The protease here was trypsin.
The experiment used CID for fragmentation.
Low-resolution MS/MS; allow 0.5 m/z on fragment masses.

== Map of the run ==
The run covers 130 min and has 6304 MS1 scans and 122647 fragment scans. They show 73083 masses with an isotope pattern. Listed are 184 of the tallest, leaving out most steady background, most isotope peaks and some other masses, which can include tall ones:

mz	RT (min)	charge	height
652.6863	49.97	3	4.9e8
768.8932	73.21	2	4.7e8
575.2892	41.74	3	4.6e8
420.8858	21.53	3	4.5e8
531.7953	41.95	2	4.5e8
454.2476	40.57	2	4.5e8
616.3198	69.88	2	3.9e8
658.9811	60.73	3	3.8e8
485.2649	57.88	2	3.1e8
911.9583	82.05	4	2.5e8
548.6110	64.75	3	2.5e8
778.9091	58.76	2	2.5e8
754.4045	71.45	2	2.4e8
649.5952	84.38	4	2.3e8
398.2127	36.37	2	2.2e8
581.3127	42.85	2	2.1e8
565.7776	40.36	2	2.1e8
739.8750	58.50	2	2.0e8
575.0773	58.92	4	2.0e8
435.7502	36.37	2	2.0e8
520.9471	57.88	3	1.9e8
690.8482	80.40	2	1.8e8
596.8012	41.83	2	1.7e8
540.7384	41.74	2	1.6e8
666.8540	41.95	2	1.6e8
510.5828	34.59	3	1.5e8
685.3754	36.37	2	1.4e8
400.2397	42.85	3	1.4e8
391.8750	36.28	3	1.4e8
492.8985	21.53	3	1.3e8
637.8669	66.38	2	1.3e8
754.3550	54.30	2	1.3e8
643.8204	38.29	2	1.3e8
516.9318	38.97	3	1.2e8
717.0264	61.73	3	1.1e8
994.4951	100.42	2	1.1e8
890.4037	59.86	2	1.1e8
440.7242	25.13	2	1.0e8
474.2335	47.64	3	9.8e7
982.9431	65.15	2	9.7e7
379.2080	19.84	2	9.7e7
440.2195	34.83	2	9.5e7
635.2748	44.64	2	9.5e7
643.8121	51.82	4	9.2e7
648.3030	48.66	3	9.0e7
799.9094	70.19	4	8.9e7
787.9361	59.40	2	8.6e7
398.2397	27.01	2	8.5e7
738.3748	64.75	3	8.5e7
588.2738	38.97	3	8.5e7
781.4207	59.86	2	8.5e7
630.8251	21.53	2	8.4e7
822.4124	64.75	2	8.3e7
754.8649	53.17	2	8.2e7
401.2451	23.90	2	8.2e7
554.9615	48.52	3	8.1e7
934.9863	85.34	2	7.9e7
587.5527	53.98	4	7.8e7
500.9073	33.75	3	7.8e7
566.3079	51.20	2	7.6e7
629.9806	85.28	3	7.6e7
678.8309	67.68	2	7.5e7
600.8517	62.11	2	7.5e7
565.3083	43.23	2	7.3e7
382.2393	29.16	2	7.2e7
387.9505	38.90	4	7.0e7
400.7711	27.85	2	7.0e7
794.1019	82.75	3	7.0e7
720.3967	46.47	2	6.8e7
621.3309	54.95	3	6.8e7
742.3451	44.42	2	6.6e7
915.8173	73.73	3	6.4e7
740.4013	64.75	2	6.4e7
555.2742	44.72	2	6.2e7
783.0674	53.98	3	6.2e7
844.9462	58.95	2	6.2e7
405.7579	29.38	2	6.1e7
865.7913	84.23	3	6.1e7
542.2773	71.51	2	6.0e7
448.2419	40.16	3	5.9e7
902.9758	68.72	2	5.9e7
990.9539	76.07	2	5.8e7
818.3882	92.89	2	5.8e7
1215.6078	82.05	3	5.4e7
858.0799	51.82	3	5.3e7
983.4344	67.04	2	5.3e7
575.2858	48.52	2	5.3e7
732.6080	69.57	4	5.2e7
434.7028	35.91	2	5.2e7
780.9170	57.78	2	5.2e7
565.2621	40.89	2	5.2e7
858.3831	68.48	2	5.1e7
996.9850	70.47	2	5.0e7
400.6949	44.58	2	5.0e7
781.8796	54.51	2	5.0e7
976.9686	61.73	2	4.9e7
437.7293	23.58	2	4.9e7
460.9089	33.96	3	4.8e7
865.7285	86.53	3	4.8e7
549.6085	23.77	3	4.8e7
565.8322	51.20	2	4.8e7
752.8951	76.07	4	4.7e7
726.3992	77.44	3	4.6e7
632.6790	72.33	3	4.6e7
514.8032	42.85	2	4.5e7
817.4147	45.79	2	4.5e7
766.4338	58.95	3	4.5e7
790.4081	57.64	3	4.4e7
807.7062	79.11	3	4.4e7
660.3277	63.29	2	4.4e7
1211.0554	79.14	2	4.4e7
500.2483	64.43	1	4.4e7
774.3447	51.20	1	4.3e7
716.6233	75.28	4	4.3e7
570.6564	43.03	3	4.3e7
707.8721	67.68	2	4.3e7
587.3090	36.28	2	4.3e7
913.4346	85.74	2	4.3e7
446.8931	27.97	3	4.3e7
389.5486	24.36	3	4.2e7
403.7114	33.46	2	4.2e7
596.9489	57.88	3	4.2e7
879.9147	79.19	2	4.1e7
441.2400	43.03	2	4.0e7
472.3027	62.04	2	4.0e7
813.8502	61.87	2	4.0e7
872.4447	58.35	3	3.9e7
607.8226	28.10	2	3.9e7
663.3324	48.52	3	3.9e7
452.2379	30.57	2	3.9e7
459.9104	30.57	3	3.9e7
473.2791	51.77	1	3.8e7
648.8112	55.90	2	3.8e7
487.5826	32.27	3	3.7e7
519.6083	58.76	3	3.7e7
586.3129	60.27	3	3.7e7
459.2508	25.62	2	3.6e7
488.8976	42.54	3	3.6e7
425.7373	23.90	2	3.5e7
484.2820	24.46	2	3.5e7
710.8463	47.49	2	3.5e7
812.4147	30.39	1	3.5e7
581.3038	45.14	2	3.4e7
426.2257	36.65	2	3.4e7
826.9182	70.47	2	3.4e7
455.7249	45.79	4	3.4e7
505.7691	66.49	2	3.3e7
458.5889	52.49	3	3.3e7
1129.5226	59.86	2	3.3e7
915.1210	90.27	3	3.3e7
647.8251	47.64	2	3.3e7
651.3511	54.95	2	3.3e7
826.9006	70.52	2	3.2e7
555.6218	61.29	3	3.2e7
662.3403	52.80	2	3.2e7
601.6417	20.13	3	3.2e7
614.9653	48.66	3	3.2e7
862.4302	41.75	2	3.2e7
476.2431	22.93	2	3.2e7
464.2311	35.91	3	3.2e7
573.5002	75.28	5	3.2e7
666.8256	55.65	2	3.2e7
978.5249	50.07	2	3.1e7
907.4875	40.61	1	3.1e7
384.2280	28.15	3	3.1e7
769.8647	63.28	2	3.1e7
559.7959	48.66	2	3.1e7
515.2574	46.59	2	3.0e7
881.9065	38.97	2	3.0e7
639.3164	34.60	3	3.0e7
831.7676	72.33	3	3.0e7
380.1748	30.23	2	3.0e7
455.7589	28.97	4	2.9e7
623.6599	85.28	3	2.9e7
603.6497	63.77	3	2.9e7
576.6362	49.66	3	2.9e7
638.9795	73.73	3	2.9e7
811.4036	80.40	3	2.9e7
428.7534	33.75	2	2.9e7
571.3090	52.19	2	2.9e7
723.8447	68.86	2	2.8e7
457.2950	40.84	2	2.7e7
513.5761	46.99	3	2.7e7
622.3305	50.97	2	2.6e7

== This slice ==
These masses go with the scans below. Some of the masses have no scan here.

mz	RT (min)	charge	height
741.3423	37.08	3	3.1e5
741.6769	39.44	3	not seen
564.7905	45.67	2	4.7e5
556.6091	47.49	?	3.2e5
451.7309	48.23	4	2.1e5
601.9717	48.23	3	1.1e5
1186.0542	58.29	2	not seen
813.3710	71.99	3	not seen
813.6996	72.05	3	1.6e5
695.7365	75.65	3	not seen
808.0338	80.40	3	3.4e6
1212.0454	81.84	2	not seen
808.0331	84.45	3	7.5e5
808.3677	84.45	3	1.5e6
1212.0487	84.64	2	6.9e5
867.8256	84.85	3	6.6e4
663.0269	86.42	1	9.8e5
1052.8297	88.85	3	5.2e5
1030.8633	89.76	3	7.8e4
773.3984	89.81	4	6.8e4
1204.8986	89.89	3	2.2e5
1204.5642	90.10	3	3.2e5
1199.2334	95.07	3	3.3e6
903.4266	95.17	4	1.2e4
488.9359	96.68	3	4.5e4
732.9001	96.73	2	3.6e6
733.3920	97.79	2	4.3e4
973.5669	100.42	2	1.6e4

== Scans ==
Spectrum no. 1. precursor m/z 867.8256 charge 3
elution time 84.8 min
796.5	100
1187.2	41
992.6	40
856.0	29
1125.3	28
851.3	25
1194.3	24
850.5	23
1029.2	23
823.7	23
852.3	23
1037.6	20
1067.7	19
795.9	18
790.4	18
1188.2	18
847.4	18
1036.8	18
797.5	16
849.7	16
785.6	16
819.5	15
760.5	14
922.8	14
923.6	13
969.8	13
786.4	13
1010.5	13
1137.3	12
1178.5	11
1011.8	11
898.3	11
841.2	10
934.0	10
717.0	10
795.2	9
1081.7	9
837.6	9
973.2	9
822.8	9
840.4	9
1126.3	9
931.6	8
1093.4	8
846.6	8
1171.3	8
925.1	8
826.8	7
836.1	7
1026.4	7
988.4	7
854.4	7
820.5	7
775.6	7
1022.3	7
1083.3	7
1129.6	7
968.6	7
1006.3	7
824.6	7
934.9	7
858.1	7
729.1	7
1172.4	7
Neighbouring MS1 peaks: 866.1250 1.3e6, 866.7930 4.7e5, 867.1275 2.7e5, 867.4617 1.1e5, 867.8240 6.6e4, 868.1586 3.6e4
What each peak is:
* 717.0 = y13^2+
* 760.5 = y14^2+
* 931.6 = y8
* 968.6 = b9
* 1036.8 = y19^2+
* 1081.7 = b10
* 1093.4 = y20^2+
* 1129.6 = y10
* 1187.2 = y22^2+
Peptide candidates:
1. LNTSIQVVLLSATMPTDVLEVTKK at M+1 - 45%

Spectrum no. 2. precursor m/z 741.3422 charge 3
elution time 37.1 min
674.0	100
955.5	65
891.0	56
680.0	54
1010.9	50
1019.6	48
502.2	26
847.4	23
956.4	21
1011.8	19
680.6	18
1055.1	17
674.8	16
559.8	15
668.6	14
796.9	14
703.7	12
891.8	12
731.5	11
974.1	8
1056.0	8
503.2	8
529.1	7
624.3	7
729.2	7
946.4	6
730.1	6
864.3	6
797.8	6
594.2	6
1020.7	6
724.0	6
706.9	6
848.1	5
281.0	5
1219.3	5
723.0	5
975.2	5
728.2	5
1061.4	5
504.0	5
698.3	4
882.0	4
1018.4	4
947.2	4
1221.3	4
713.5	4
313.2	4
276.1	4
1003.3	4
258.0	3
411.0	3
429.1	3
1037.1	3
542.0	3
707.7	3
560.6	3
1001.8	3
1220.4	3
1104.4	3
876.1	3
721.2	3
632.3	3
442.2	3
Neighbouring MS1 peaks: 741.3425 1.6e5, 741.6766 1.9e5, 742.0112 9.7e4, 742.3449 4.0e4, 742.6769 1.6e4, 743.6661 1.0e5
What each peak is:
* 276.1 = y2
* 313.2 = b3
* 442.2 = b4
* 502.2 = y8^2+
* 668.6 = b12^2+
* 674.0 = y11^2+
* 680.0 = y17^3+
* 703.7 = y18^3+
* 731.5 = y12^2+
* 847.4 = y14^2+
* 891.0 = y15^2+
* 955.5 = y16^2+
* 974.1 = b17^2+
* 1019.6 = y17^2+
* 1055.1 = y18^2+
Peptide candidates:
1. LAQESTMDTENDKQQLNEK - 90%

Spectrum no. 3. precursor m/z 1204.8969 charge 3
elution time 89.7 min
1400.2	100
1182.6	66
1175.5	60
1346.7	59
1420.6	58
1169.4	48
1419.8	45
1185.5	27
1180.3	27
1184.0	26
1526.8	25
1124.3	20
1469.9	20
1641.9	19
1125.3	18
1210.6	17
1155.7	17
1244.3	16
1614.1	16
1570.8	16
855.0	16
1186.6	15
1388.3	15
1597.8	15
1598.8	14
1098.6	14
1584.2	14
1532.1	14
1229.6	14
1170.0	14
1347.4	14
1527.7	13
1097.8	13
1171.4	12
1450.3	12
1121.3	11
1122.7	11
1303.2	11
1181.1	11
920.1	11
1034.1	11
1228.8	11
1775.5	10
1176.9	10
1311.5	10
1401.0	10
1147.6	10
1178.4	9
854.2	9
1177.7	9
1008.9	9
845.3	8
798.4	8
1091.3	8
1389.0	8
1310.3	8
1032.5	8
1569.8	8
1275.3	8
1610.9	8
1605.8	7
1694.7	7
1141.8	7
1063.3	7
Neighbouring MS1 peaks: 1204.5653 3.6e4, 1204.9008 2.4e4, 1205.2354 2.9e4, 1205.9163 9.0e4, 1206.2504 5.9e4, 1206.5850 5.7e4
What each peak is:
* 845.3 = y7
* 1034.1 = y17^2+
* 1063.3 = y9
* 1098.6 = y18^2+
* 1210.6 = b22^2+
* 1229.6 = y20^2+
* 1275.3 = b23^2+
* 1303.2 = y21^2+
* 1346.7 = y22^2+
* 1420.6 = y23^2+
* 1469.9 = y24^2+
* 1526.8 = y25^2+
* 1614.1 = y27^2+
Peptide candidates:
1. AGAEGSSNVFSM[Oxidation]FDQ[Deamidated]TQIQEFKEAFTVIDQNR at M+1 - 65%
2. AGAEGSSNVFSM[Oxidation]FDQTQ[Deamidated]IQEFKEAFTVIDQNR at M+1 - 20%

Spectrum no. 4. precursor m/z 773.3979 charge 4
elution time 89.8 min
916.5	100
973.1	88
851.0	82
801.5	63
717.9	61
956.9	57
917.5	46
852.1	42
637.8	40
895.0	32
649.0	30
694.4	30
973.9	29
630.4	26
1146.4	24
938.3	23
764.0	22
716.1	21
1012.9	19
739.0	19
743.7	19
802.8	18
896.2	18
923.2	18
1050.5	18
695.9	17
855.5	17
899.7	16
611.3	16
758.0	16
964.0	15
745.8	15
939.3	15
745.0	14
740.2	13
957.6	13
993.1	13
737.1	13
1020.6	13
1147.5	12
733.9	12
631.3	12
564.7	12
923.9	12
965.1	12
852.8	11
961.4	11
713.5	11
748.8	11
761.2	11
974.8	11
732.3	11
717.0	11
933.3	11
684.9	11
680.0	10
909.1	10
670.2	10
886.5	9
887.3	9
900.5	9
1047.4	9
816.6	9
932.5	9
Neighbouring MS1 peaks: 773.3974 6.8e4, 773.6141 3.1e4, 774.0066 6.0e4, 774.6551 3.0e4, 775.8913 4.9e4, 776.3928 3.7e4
What each peak is:
* 630.4 = b11^2+
* 637.8 = y12^2+
* 649.0 = y18^3+
* 694.4 = y13^2+
* 695.9 = b12^2+
* 801.5 = y15^2+
* 851.0 = y16^2+
* 852.8 = b15^2+
* 909.1 = b16^2+
* 916.5 = y17^2+
* 932.5 = b8
* 973.1 = y18^2+
* 1047.4 = b9
Peptide candidates:
1. KVLETVFDDVIMVDVLDSGDSAHLTLMK - 90%

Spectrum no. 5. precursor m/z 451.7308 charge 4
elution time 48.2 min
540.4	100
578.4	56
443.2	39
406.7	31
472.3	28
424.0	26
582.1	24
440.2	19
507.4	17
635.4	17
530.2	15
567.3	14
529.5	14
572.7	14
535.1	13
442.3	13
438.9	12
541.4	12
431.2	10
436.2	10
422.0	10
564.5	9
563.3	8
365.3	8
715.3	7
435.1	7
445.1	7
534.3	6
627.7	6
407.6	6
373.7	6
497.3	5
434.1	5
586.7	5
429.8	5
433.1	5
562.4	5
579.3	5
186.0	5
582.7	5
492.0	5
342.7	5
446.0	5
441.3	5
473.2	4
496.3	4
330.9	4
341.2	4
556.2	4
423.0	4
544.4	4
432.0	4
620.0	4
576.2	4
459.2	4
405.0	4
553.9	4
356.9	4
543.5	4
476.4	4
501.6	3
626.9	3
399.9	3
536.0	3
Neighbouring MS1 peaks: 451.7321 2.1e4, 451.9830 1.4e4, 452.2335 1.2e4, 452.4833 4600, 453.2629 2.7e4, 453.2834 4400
What each peak is:
* 186.0 = b2
* 406.7 = y7^2+
* 422.0 = b4
* 424.0 = y11^3+
* 431.2 = b8^2+
* 472.3 = y8^2+
* 507.4 = y13^3+
* 530.2 = y9^2+
* 535.1 = b5
* 536.0 = b5 13C
* 540.4 = y14^3+
* 567.3 = y5
* 578.4 = y15^3+
* 635.4 = y11^2+
Peptide candidates:
1. ANVHIPNDMMNHVLAK - 99%

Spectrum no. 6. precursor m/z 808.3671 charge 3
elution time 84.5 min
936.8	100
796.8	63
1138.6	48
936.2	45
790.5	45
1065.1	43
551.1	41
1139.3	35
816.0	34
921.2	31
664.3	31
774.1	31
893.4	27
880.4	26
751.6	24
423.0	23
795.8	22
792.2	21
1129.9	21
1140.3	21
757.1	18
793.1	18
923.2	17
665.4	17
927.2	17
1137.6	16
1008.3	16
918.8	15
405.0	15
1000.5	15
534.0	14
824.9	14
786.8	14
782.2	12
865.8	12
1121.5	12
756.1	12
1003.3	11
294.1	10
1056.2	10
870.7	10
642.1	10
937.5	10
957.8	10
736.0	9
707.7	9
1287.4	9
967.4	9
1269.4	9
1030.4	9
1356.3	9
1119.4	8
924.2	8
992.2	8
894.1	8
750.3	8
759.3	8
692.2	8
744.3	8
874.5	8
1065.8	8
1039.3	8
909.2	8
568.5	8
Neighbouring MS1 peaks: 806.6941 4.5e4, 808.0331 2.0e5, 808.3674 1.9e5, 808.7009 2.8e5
What each peak is:
* 294.1 = y2
* 405.0 = y3-H2O
* 423.0 = y3
* 551.1 = y4
* 568.5 = y9^2+
* 642.1 = y10^2+
* 664.3 = y5
* 665.4 = y5 13C
* 692.2 = b14-H2O^2+
* 707.7 = y11^2+
* 751.6 = y12^2+
* 756.1 = b9-H2O or b15-H2O^2+
* 757.1 = b9-NH3
* 774.1 = b9
* 792.2 = y6
* 816.0 = b16^2+
* 824.9 = y13^2+
* 870.7 = b17-H2O^2+
* 874.5 = y14^2+
* 893.4 = y7
* 921.2 = b10
* 936.8 = b18^2+
* 1000.5 = b19^2+
* 1003.3 = y8-H2O
* 1008.3 = b11
* 1065.1 = b20^2+
* 1119.4 = y9-NH3
* 1138.6 = b21^2+
* 1139.3 = b12
* 1140.3 = b12 13C
Peptide candidates:
1. AGAEGSSN[Deamidated]VFSMFDQTQIQEFK at M+1 - 90%

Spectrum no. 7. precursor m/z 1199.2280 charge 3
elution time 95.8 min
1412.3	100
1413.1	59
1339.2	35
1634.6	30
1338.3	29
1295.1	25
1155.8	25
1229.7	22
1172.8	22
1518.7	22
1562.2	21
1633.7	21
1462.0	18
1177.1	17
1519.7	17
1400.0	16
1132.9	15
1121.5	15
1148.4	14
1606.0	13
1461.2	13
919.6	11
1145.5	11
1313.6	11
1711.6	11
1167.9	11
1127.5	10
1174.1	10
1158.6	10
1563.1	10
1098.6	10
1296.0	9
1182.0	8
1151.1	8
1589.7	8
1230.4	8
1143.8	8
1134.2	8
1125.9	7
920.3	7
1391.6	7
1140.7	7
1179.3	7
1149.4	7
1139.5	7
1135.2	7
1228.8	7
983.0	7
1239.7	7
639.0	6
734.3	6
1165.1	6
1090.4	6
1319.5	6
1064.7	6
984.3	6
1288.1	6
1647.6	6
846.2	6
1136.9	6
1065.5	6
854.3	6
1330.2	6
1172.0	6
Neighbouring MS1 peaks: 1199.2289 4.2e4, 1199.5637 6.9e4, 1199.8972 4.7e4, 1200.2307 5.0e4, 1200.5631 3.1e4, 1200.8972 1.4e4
What each peak is:
* 984.3 = y16^2+
* 1098.6 = y18^2+
* 1121.5 = b12-NH3
* 1132.9 = y29^3+
* 1229.7 = y20^2+
* 1295.1 = y21^2+
* 1412.3 = y23^2+
* 1462.0 = y24^2+
* 1518.7 = y25^2+
* 1562.2 = y26^2+
* 1589.7 = b29^2+
* 1606.0 = y27^2+
* 1634.6 = y28^2+
* 1711.6 = b31^2+
Peptide candidates:
1. AGAEGSSNVFSMFDQTQIQEFKEAFTVIDQN[Deamidated]R - 45%
2. AGAEGSSNVFSMFDQTQIQEFKEAFTVIDQ[Deamidated]NR - 30%
3. AGAEGSSNVFSMFDQTQ[Deamidated]IQEFKEAFTVIDQNR - 15%
4. AGAEGSSNVFSMFDQ[Deamidated]TQIQEFKEAFTVIDQNR - 5%

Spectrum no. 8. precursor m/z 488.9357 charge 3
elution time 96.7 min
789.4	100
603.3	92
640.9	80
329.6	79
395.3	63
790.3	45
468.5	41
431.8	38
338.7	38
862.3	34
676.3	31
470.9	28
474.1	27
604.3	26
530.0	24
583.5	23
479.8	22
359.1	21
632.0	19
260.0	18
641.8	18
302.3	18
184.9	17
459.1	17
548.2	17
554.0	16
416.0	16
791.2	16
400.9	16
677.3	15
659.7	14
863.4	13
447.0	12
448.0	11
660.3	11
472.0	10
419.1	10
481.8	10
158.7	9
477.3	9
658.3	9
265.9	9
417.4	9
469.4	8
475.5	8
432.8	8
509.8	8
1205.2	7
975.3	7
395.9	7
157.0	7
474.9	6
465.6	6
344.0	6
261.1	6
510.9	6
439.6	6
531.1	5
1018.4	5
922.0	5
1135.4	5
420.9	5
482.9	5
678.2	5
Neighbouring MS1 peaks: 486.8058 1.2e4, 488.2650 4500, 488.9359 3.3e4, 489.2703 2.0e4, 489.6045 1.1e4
What each peak is:
* 157.0 = a2
* 184.9 = b2
* 260.0 = y2
* 302.3 = y5^2+
* 329.6 = b6-H2O^2+
* 338.7 = b6^2+
* 359.1 = y3
* 395.3 = y6^2+
* 419.1 = a4
* 431.8 = b7^2+
* 447.0 = b4
* 459.1 = y7^2+
* 509.8 = y8^2+
* 548.2 = b5
* 554.0 = b9^2+
* 583.5 = y9^2+
* 603.3 = y5
* 604.3 = y5 13C
* 640.9 = y10^2+
* 658.3 = b6-H2O
* 659.7 = b11^2+
* 676.3 = b6
* 677.3 = b6 13C
* 789.4 = y6
* 790.3 = y6 13C
* 862.3 = b7
* 863.4 = b7 13C
* 975.3 = b8
* 1018.4 = y8
Peptide candidates:
1. ALDFTQWLMVLK - 99%

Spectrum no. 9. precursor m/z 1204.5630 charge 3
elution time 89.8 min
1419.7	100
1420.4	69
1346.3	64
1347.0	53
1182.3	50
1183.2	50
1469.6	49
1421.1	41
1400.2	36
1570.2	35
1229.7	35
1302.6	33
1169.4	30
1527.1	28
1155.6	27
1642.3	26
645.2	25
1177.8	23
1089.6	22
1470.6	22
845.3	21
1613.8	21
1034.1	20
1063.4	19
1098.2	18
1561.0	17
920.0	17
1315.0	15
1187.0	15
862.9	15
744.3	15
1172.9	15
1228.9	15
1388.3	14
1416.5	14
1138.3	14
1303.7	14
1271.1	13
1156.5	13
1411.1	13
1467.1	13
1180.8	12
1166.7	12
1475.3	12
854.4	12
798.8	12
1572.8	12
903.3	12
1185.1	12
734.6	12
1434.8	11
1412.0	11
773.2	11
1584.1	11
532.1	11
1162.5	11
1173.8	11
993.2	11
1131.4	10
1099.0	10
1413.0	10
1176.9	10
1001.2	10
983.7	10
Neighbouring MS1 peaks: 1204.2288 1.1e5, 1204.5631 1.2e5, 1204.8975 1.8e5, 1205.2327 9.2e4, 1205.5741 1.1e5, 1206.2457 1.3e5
What each peak is:
* 532.1 = y4
* 645.2 = y5
* 744.3 = y6
* 773.2 = b9
* 798.8 = y13^2+
* 845.3 = y7
* 862.9 = y14^2+ or y21-H2O^3+
* 903.3 = b10-NH3
* 983.7 = y16^2+
* 1034.1 = y17^2+
* 1063.4 = y9
* 1098.2 = y18^2+
* 1155.6 = y19^2+
* 1180.8 = y31^3+
* 1228.9 = y20^2+
* 1302.6 = y21^2+
* 1346.3 = y22^2+
* 1416.5 = b14
* 1419.7 = y23^2+
* 1469.6 = y24^2+
* 1570.2 = y26^2+
Peptide candidates:
1. AGAEGSSNVFSM[Oxidation]FDQTQIQEFKEAFTVIDQNR at M+1 - 70%
2. AGAEGSSNVFSM[Oxidation]FDQ[Deamidated]TQIQEFKEAFTVIDQNR - 10%

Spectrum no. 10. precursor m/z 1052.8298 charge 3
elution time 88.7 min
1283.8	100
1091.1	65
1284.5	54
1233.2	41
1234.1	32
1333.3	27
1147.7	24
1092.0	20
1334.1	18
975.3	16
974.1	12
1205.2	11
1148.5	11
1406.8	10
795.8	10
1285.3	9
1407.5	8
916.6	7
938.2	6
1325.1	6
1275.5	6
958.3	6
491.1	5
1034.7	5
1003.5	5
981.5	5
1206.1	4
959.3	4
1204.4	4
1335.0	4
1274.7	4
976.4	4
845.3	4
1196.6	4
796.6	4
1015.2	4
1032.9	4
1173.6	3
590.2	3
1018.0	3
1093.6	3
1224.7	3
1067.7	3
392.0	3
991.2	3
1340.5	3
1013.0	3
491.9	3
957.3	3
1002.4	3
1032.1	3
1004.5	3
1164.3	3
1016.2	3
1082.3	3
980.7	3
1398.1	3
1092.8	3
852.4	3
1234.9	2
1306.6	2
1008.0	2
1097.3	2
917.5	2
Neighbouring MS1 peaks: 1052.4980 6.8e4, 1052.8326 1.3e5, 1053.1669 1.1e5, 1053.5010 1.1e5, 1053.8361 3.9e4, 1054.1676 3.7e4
What each peak is:
* 491.1 = b4
* 590.2 = b5
* 795.8 = y14^2+
* 845.3 = b8-NH3
* 852.4 = y15^2+
* 916.6 = y16^2+
* 974.1 = y17^2+
* 975.3 = b9
* 976.4 = b9 13C
* 1091.1 = y19^2+
* 1147.7 = y20^2+
* 1204.4 = y21^2+
* 1233.2 = y22^2+
* 1283.8 = y23^2+
* 1306.6 = b12-H2O
* 1333.3 = y24^2+
* 1406.8 = y25^2+
Peptide candidates:
1. VDEFVTGNLSFDQINQAFDLMHSGDSIR at M+1 - 90%

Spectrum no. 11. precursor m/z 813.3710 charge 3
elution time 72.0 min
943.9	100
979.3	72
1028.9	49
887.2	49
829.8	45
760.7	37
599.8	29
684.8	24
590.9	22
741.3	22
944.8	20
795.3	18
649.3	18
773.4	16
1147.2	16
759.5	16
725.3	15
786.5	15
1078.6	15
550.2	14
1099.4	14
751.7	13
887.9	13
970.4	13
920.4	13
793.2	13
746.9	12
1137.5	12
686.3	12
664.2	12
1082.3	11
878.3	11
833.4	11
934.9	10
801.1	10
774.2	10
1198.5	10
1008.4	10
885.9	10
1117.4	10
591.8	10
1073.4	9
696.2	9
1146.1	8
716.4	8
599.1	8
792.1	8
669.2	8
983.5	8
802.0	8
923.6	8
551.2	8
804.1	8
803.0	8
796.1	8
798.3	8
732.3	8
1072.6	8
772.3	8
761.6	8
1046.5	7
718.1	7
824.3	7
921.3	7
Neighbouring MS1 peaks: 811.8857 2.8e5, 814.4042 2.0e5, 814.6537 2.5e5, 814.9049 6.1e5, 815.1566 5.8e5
What each peak is:
* 664.2 = y5
* 759.5 = y12^2+
* 773.4 = b9
* 774.2 = b9 13C
* 887.2 = b17^2+
* 920.4 = b10
* 921.3 = b10 13C
* 943.9 = b18^2+
* 1072.6 = b20^2+
* 1146.1 = b21^2+ or y20-H2O^2+
Peptide candidates:
1. AGAEGSSNVFSM[Oxidation]FDQTQIQEFK at M+1 - 40%
2. AGAEGSSNVFSM[Oxidation]FDQ[Deamidated]TQIQEFK - 10%
3. AGAEGSSNVFSM[Oxidation]FDQTQ[Deamidated]IQEFK - 5%

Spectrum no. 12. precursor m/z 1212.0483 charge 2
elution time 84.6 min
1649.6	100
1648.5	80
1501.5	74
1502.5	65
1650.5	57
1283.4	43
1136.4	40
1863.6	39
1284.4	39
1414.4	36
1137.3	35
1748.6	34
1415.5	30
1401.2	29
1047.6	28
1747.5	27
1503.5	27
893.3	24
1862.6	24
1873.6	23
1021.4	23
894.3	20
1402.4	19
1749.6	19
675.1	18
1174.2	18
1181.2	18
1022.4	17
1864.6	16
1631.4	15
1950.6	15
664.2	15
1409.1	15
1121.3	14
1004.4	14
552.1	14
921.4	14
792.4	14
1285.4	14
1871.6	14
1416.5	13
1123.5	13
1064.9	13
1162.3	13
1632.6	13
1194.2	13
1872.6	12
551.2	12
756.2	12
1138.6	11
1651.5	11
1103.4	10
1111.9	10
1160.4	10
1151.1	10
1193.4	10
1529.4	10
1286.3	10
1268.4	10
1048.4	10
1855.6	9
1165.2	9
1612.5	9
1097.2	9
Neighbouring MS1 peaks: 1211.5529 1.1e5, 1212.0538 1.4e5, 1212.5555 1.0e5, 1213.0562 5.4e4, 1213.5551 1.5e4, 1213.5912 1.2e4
What each peak is:
* 551.2 = y4
* 664.2 = y5
* 675.1 = b8
* 756.2 = b9-H2O
* 792.4 = y6
* 893.3 = y7
* 1021.4 = y8
* 1022.4 = y8 13C
* 1047.6 = y18^2+
* 1111.9 = y19^2+
* 1121.3 = b12-H2O
* 1136.4 = y9
* 1137.3 = y9 13C
* 1268.4 = b13-H2O
* 1283.4 = y10
* 1284.4 = y10 13C
* 1414.4 = y11
* 1415.5 = y11 13C
* 1501.5 = y12
* 1502.5 = y12 13C
* 1529.4 = b15
* 1612.5 = b16-H2O
* 1648.5 = y13
* 1649.6 = y13 13C
* 1747.5 = y14
* 1748.6 = y14 13C
* 1862.6 = y15
* 1871.6 = b18
* 1872.6 = b18 13C
Peptide candidates:
1. AGAEGSSN[Deamidated]VFSMFDQTQIQEFK at M+1 - 90%

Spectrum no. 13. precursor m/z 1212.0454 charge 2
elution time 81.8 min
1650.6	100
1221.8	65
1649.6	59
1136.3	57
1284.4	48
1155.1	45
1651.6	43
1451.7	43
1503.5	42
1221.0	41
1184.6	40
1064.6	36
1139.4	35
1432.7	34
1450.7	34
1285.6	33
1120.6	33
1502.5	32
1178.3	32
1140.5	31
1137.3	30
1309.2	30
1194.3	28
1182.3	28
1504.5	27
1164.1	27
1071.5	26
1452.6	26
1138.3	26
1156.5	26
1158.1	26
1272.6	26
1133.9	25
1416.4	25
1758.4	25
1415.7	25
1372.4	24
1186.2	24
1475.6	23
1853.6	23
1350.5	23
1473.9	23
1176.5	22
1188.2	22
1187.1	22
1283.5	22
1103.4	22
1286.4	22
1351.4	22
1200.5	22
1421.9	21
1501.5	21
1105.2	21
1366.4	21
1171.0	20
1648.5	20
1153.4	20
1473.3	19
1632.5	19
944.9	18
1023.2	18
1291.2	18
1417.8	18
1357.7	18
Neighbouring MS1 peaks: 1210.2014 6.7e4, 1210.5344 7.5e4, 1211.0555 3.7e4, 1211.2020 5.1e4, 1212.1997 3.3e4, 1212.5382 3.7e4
What each peak is:
* 1284.4 = y10
* 1285.6 = y10 13C
* 1415.7 = y11
* 1502.5 = y12
* 1632.5 = y13-NH3
* 1649.6 = y13
* 1758.4 = b17
* 1853.6 = b18-H2O
Peptide candidates:
1. AGAEGSSNVFSMFDQTQ[Deamidated]IQEFK at M+1 - 40%

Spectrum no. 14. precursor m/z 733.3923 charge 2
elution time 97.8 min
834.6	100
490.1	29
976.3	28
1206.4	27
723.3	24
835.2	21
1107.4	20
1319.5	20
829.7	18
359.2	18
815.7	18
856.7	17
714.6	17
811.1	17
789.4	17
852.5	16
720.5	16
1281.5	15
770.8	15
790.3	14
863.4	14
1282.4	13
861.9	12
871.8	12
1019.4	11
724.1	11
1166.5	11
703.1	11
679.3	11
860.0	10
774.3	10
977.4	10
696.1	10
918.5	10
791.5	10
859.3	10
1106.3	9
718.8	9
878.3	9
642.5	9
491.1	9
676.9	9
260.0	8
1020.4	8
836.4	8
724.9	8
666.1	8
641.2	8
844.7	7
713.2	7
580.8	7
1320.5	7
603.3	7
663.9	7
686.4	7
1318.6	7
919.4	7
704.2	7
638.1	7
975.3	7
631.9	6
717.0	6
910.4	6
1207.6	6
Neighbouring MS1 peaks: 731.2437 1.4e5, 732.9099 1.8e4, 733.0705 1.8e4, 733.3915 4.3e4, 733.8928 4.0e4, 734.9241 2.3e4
Relative to scan 8, this peptide measures about 0.98 Da heavier. Shared peaks include scan 8's y2, y3, y5, y6 and y10^2+.
What each peak is:
* 260.0 = y2
* 359.2 = y3
* 490.1 = y4
* 491.1 = y4 13C
* 603.3 = y5
* 641.2 = y10^2+
* 789.4 = y6
* 863.4 = b7
* 918.5 = y7
* 919.4 = y7 13C
* 976.3 = b8
* 977.4 = b8 13C
* 1019.4 = y8
* 1020.4 = y8 13C
* 1107.4 = b9
* 1166.5 = y9
* 1206.4 = b10
* 1281.5 = y10
* 1282.4 = y10 13C
* 1319.5 = b11
* 1320.5 = b11 13C
Peptide candidates:
1. ALDFTQ[Deamidated]WLMVLK - 98%

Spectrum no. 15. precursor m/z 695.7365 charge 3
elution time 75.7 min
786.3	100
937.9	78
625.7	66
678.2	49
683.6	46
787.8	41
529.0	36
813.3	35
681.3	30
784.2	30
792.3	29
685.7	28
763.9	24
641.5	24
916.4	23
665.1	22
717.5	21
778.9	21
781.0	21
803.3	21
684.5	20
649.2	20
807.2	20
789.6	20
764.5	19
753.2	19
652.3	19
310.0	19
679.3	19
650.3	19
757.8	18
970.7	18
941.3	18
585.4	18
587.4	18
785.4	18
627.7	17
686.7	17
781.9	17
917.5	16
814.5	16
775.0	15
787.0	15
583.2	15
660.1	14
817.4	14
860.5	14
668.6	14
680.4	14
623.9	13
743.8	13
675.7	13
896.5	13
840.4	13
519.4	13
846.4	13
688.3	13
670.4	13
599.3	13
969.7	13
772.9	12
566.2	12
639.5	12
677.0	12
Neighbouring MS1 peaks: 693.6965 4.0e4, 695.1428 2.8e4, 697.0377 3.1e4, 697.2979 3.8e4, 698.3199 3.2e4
What each peak is:
* 529.0 = b9^2+
* 566.2 = b5-NH3
* 583.2 = b5
* 585.4 = b10^2+
* 688.3 = y6
* 786.3 = y7-NH3
* 803.3 = y7
* 813.3 = b7
* 896.5 = b16^2+
* 916.4 = y8
* 917.5 = y8 13C
* 941.3 = b8
Peptide candidates:
1. RELALTEKDIIDLPALFK - 99%

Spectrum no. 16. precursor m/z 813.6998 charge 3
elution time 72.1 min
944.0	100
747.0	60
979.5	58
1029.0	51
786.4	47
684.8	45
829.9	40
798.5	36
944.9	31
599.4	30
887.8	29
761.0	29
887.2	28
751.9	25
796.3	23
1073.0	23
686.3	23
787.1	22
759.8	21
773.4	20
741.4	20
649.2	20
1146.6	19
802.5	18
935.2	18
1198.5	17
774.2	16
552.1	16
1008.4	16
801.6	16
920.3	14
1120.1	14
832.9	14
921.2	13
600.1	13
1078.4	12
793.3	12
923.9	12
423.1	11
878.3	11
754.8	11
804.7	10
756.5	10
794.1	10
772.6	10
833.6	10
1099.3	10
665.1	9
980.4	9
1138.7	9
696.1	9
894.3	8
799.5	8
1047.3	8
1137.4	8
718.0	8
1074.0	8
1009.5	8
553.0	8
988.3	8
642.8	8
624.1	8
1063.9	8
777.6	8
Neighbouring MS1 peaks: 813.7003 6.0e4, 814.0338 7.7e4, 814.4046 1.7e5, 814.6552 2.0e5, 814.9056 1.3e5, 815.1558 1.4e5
What each peak is:
* 423.1 = y3
* 552.1 = y4
* 553.0 = y4 13C
* 759.8 = y12^2+
* 773.4 = b9
* 793.3 = y6
* 894.3 = y7
* 920.3 = b10
* 944.0 = b18^2+
* 1008.4 = b19^2+
* 1063.9 = b20-H2O^2+
* 1073.0 = b20^2+
* 1120.1 = y19^2+
* 1146.6 = b21^2+ or y20-H2O^2+
Peptide candidates:
1. AGAEGSSNVFSM[Oxidation]FDQTQIQ[Deamidated]EFK at M+1 - 80%

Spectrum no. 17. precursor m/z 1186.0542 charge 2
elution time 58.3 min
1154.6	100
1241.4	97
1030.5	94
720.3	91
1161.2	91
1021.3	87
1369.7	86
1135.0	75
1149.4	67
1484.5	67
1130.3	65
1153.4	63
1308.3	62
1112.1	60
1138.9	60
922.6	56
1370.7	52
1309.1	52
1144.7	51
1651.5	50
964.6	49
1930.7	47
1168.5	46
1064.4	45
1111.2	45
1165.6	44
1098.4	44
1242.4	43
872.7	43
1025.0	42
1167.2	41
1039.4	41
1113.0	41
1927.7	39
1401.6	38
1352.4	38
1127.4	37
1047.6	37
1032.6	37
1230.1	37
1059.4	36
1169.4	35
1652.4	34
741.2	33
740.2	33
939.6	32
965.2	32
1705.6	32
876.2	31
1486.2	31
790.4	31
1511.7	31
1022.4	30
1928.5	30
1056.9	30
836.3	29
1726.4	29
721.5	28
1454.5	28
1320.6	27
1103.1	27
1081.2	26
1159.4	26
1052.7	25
What each peak is:
* 720.3 = y6
* 721.5 = y6 13C
* 741.2 = b7-H2O
* 964.6 = y17^2+ or y8
* 1056.9 = y19^2+
* 1127.4 = y9
* 1130.3 = b10
* 1159.4 = a11
* 1241.4 = y11
* 1242.4 = y11 13C
* 1369.7 = y12
* 1370.7 = y12 13C
* 1484.5 = y13
* 1651.5 = b15
* 1652.4 = b15 13C
* 1726.4 = y15
* 1927.7 = y17
* 1928.5 = y17 13C
Peptide candidates:
1. MQAISNNKDQGGYEDFVEGLR - 99%

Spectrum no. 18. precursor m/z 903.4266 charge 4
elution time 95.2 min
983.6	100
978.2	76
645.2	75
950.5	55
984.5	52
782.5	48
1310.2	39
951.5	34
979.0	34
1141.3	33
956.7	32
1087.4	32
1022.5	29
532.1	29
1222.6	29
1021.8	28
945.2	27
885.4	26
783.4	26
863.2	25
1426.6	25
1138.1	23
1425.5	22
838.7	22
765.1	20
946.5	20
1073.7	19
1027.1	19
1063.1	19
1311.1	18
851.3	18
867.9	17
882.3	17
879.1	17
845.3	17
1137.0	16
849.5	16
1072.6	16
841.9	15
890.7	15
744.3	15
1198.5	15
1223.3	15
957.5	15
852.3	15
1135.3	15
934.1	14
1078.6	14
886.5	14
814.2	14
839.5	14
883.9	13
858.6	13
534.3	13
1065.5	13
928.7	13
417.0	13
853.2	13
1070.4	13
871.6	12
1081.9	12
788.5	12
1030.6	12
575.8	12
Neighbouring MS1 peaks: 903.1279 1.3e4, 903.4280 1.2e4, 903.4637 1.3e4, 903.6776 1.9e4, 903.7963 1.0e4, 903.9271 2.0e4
What each peak is:
* 645.2 = y5
* 744.3 = y6
* 845.3 = y7
* 983.6 = y16^2+
* 1072.6 = b20^2+
* 1137.0 = b21-H2O^2+
* 1138.1 = y29^3+
* 1310.2 = b24^2+
Peptide candidates:
1. AGAEGSSNVFSM[Oxidation]FDQTQIQEFKEAFTVIDQNR - 90%

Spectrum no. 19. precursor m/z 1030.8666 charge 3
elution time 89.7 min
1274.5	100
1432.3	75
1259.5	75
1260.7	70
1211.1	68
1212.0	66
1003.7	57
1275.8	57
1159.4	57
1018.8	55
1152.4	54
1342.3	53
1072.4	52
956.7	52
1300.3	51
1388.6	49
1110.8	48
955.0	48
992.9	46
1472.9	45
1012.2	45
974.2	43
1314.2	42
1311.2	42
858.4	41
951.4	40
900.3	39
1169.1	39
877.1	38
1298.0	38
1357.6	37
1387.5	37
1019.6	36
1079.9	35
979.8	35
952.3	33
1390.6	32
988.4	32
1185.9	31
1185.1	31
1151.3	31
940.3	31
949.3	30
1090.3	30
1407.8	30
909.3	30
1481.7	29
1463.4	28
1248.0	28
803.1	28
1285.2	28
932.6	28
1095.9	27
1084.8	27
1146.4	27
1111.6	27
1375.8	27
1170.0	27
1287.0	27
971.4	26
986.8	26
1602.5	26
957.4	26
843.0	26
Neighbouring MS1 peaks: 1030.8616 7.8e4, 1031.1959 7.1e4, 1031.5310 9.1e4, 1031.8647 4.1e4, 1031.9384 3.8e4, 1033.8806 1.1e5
What each peak is:
* 803.1 = b14^2+
* 900.3 = y8
* 909.3 = b16^2+
* 932.6 = b8 or b26-H2O^3+
* 957.4 = b17-H2O^2+
* 1072.4 = y10
* 1079.9 = y20^2+
* 1095.9 = b20^2+
* 1146.4 = b10
* 1159.4 = y11
* 1211.1 = y22^2+
* 1259.5 = b11
* 1274.5 = y12
* 1300.3 = b24^2+
* 1311.2 = y24^2+
* 1375.8 = y25^2+
* 1387.5 = y13
* 1390.6 = b12
* 1432.3 = y26^2+
* 1472.9 = b27^2+
* 1481.7 = y27^2+
Peptide candidates:
1. KVLETVFDDVIMVDVLDSGDSAHLTLMK - 99%

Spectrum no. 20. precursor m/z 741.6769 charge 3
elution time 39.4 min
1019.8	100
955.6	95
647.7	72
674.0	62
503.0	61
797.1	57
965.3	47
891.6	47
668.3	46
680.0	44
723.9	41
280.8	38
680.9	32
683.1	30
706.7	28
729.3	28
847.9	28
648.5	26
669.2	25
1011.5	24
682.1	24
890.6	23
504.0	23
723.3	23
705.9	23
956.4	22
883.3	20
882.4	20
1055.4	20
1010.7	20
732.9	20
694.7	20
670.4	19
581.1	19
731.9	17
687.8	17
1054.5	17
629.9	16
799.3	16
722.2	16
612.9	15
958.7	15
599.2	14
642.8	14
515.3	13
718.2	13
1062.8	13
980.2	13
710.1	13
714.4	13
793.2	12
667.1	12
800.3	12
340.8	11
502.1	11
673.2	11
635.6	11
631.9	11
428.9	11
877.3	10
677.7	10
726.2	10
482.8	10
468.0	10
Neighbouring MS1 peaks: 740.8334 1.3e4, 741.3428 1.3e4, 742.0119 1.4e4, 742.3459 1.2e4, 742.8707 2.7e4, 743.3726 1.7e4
What each peak is:
* 503.0 = y4
* 504.0 = y4 13C
* 668.3 = b12^2+
* 674.0 = y11^2+
* 731.9 = y12^2+
* 847.9 = y14^2+
* 891.6 = y15^2+
* 1019.8 = y17^2+
* 1055.4 = y18^2+
Peptide candidates:
1. LAQESTMDTENDKQQ[Deamidated]LNEK - 30%
2. LAQESTMDTENDKQQLN[Deamidated]EK - 30%
3. LAQESTMDTENDKQ[Deamidated]QLNEK - 20%
4. LAQESTMDTEN[Deamidated]DKQQLNEK - 15%

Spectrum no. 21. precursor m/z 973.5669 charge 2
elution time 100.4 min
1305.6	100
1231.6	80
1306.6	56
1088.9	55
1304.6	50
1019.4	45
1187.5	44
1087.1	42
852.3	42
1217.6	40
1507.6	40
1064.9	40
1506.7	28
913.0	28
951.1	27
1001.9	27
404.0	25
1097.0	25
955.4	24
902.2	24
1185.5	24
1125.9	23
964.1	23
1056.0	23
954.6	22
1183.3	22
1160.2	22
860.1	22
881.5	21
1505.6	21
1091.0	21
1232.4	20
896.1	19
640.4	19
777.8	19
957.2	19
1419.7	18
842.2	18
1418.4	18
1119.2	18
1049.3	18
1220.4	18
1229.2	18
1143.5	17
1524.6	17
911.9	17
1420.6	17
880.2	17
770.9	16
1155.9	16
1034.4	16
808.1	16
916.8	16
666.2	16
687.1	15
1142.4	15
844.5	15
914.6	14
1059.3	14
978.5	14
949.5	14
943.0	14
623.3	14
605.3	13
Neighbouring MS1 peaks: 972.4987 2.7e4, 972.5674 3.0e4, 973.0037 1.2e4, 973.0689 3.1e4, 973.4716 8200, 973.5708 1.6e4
What each peak is:
* 605.3 = y5
Peptide candidates:
1. YNILIATLRVALPSVM[Oxidation]R - 30%

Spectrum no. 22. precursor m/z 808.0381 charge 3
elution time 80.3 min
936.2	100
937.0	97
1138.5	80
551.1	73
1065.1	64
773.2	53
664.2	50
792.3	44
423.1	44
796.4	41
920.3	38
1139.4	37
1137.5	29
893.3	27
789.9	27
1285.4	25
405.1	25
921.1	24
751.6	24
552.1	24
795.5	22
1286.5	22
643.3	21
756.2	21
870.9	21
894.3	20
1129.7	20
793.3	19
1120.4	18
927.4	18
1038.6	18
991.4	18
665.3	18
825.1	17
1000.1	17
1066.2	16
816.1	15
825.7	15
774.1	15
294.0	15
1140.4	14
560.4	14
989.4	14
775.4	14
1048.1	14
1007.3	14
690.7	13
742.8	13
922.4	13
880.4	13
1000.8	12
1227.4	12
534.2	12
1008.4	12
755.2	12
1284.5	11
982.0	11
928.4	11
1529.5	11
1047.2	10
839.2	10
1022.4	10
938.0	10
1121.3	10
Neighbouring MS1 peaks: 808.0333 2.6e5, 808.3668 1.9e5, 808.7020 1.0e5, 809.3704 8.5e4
What each peak is:
* 294.0 = y2
* 405.1 = y3-H2O
* 423.1 = y3
* 534.2 = y4-NH3
* 551.1 = y4
* 552.1 = y4 13C
* 643.3 = b13^2+
* 664.2 = y5
* 665.3 = y5 13C
* 742.8 = y12-H2O^2+
* 751.6 = y12^2+
* 755.2 = b9-H2O
* 756.2 = b9-NH3 or b15-H2O^2+
* 773.2 = b9
* 774.1 = b9 13C
* 792.3 = y6
* 793.3 = y6 13C
* 825.7 = y13^2+
* 870.9 = b17-H2O^2+
* 893.3 = y7
* 894.3 = y7 13C
* 920.3 = b10
* 921.1 = b10 13C
* 927.4 = b18-H2O^2+
* 936.2 = b18^2+
* 991.4 = b19-H2O^2+
* 1000.8 = b19^2+
* 1007.3 = b11
* 1022.4 = y8
* 1047.2 = y18^2+
* 1065.1 = b20^2+
* 1120.4 = y9-NH3 or b12-H2O
* 1137.5 = y9
* 1138.5 = b21^2+
* 1284.5 = y10
* 1285.4 = b13
* 1286.5 = b13 13C
* 1529.5 = b15
Peptide candidates:
1. AGAEGSSNVFSMFDQ[Deamidated]TQIQEFK - 80%
2. AGAEGSSNVFSMFDQTQ[Deamidated]IQEFK - 5%

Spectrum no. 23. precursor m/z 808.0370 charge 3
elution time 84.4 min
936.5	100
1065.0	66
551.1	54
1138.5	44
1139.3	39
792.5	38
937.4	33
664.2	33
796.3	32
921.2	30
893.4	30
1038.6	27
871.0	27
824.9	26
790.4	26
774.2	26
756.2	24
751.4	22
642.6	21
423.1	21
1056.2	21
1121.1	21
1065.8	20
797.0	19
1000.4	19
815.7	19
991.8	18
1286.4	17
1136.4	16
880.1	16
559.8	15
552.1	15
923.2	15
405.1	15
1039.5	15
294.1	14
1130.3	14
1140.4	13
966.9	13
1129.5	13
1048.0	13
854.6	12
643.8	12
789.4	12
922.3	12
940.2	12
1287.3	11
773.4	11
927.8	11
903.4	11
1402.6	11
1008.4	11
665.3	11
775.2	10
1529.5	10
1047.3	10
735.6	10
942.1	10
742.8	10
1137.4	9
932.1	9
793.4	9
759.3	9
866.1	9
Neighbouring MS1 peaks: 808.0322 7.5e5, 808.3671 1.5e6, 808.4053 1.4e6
What each peak is:
* 294.1 = y2
* 405.1 = y3-H2O
* 423.1 = y3
* 551.1 = y4
* 552.1 = y4 13C
* 664.2 = y5
* 665.3 = y5 13C
* 751.4 = y12^2+
* 756.2 = b9-H2O or b15-H2O^2+
* 774.2 = b9
* 792.5 = y6
* 793.4 = y6 13C
* 815.7 = b16^2+ or y13-H2O^2+
* 824.9 = y13^2+
* 871.0 = b17-H2O^2+
* 880.1 = b17^2+
* 893.4 = y7
* 921.2 = b10
* 922.3 = b10 13C
* 932.1 = y15^2+
* 936.5 = b18^2+
* 1000.4 = b19^2+
* 1008.4 = b11
* 1047.3 = y18^2+
* 1065.0 = b20^2+
* 1129.5 = b21-H2O^2+
* 1136.4 = y9
* 1137.4 = y9 13C
* 1138.5 = b21^2+
* 1286.4 = b13
* 1287.3 = b13 13C
* 1529.5 = b15
Peptide candidates:
1. AGAEGSSN[Deamidated]VFSMFDQTQIQEFK - 95%

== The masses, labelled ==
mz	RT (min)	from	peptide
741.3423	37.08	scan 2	LAQESTMDTENDKQQLNEK
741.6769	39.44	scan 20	LAQESTMDTENDKQQ[Deamidated]LNEK (site uncertain)
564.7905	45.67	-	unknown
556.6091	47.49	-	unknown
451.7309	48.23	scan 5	ANVHIPNDMMNHVLAK
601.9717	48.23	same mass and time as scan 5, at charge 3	ANVHIPNDMMNHVLAK
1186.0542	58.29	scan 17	MQAISNNKDQGGYEDFVEGLR
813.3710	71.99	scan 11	AGAEGSSNVFSM[Oxidation]FDQTQIQEFK at M+1 (only a guess)
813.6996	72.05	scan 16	AGAEGSSNVFSM[Oxidation]FDQTQIQ[Deamidated]EFK at M+1 (uncertain)
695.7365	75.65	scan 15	RELALTEKDIIDLPALFK
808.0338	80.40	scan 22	AGAEGSSNVFSMFDQ[Deamidated]TQIQEFK (site uncertain)
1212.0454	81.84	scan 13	AGAEGSSNVFSMFDQTQ[Deamidated]IQEFK at M+1 (only a guess)
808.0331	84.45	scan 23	AGAEGSSN[Deamidated]VFSMFDQTQIQEFK
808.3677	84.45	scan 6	AGAEGSSN[Deamidated]VFSMFDQTQIQEFK at M+1
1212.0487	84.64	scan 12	AGAEGSSN[Deamidated]VFSMFDQTQIQEFK at M+1
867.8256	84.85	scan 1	LNTSIQVVLLSATMPTDVLEVTKK at M+1 (only a guess)
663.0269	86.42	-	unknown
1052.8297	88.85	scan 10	VDEFVTGNLSFDQINQAFDLMHSGDSIR at M+1
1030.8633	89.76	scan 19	KVLETVFDDVIMVDVLDSGDSAHLTLMK
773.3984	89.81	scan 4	KVLETVFDDVIMVDVLDSGDSAHLTLMK
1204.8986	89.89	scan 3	AGAEGSSNVFSM[Oxidation]FDQ[Deamidated]TQIQEFKEAFTVIDQNR at M+1 (uncertain)
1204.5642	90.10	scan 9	AGAEGSSNVFSM[Oxidation]FDQTQIQEFKEAFTVIDQNR at M+1 (uncertain)
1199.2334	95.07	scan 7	AGAEGSSNVFSMFDQTQIQEFKEAFTVIDQN[Deamidated]R (site uncertain)
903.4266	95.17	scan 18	AGAEGSSNVFSM[Oxidation]FDQTQIQEFKEAFTVIDQNR
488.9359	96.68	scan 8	ALDFTQWLMVLK
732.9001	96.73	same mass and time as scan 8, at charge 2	ALDFTQWLMVLK
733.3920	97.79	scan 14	ALDFTQ[Deamidated]WLMVLK
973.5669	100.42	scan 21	YNILIATLRVALPSVM[Oxidation]R (only a guess)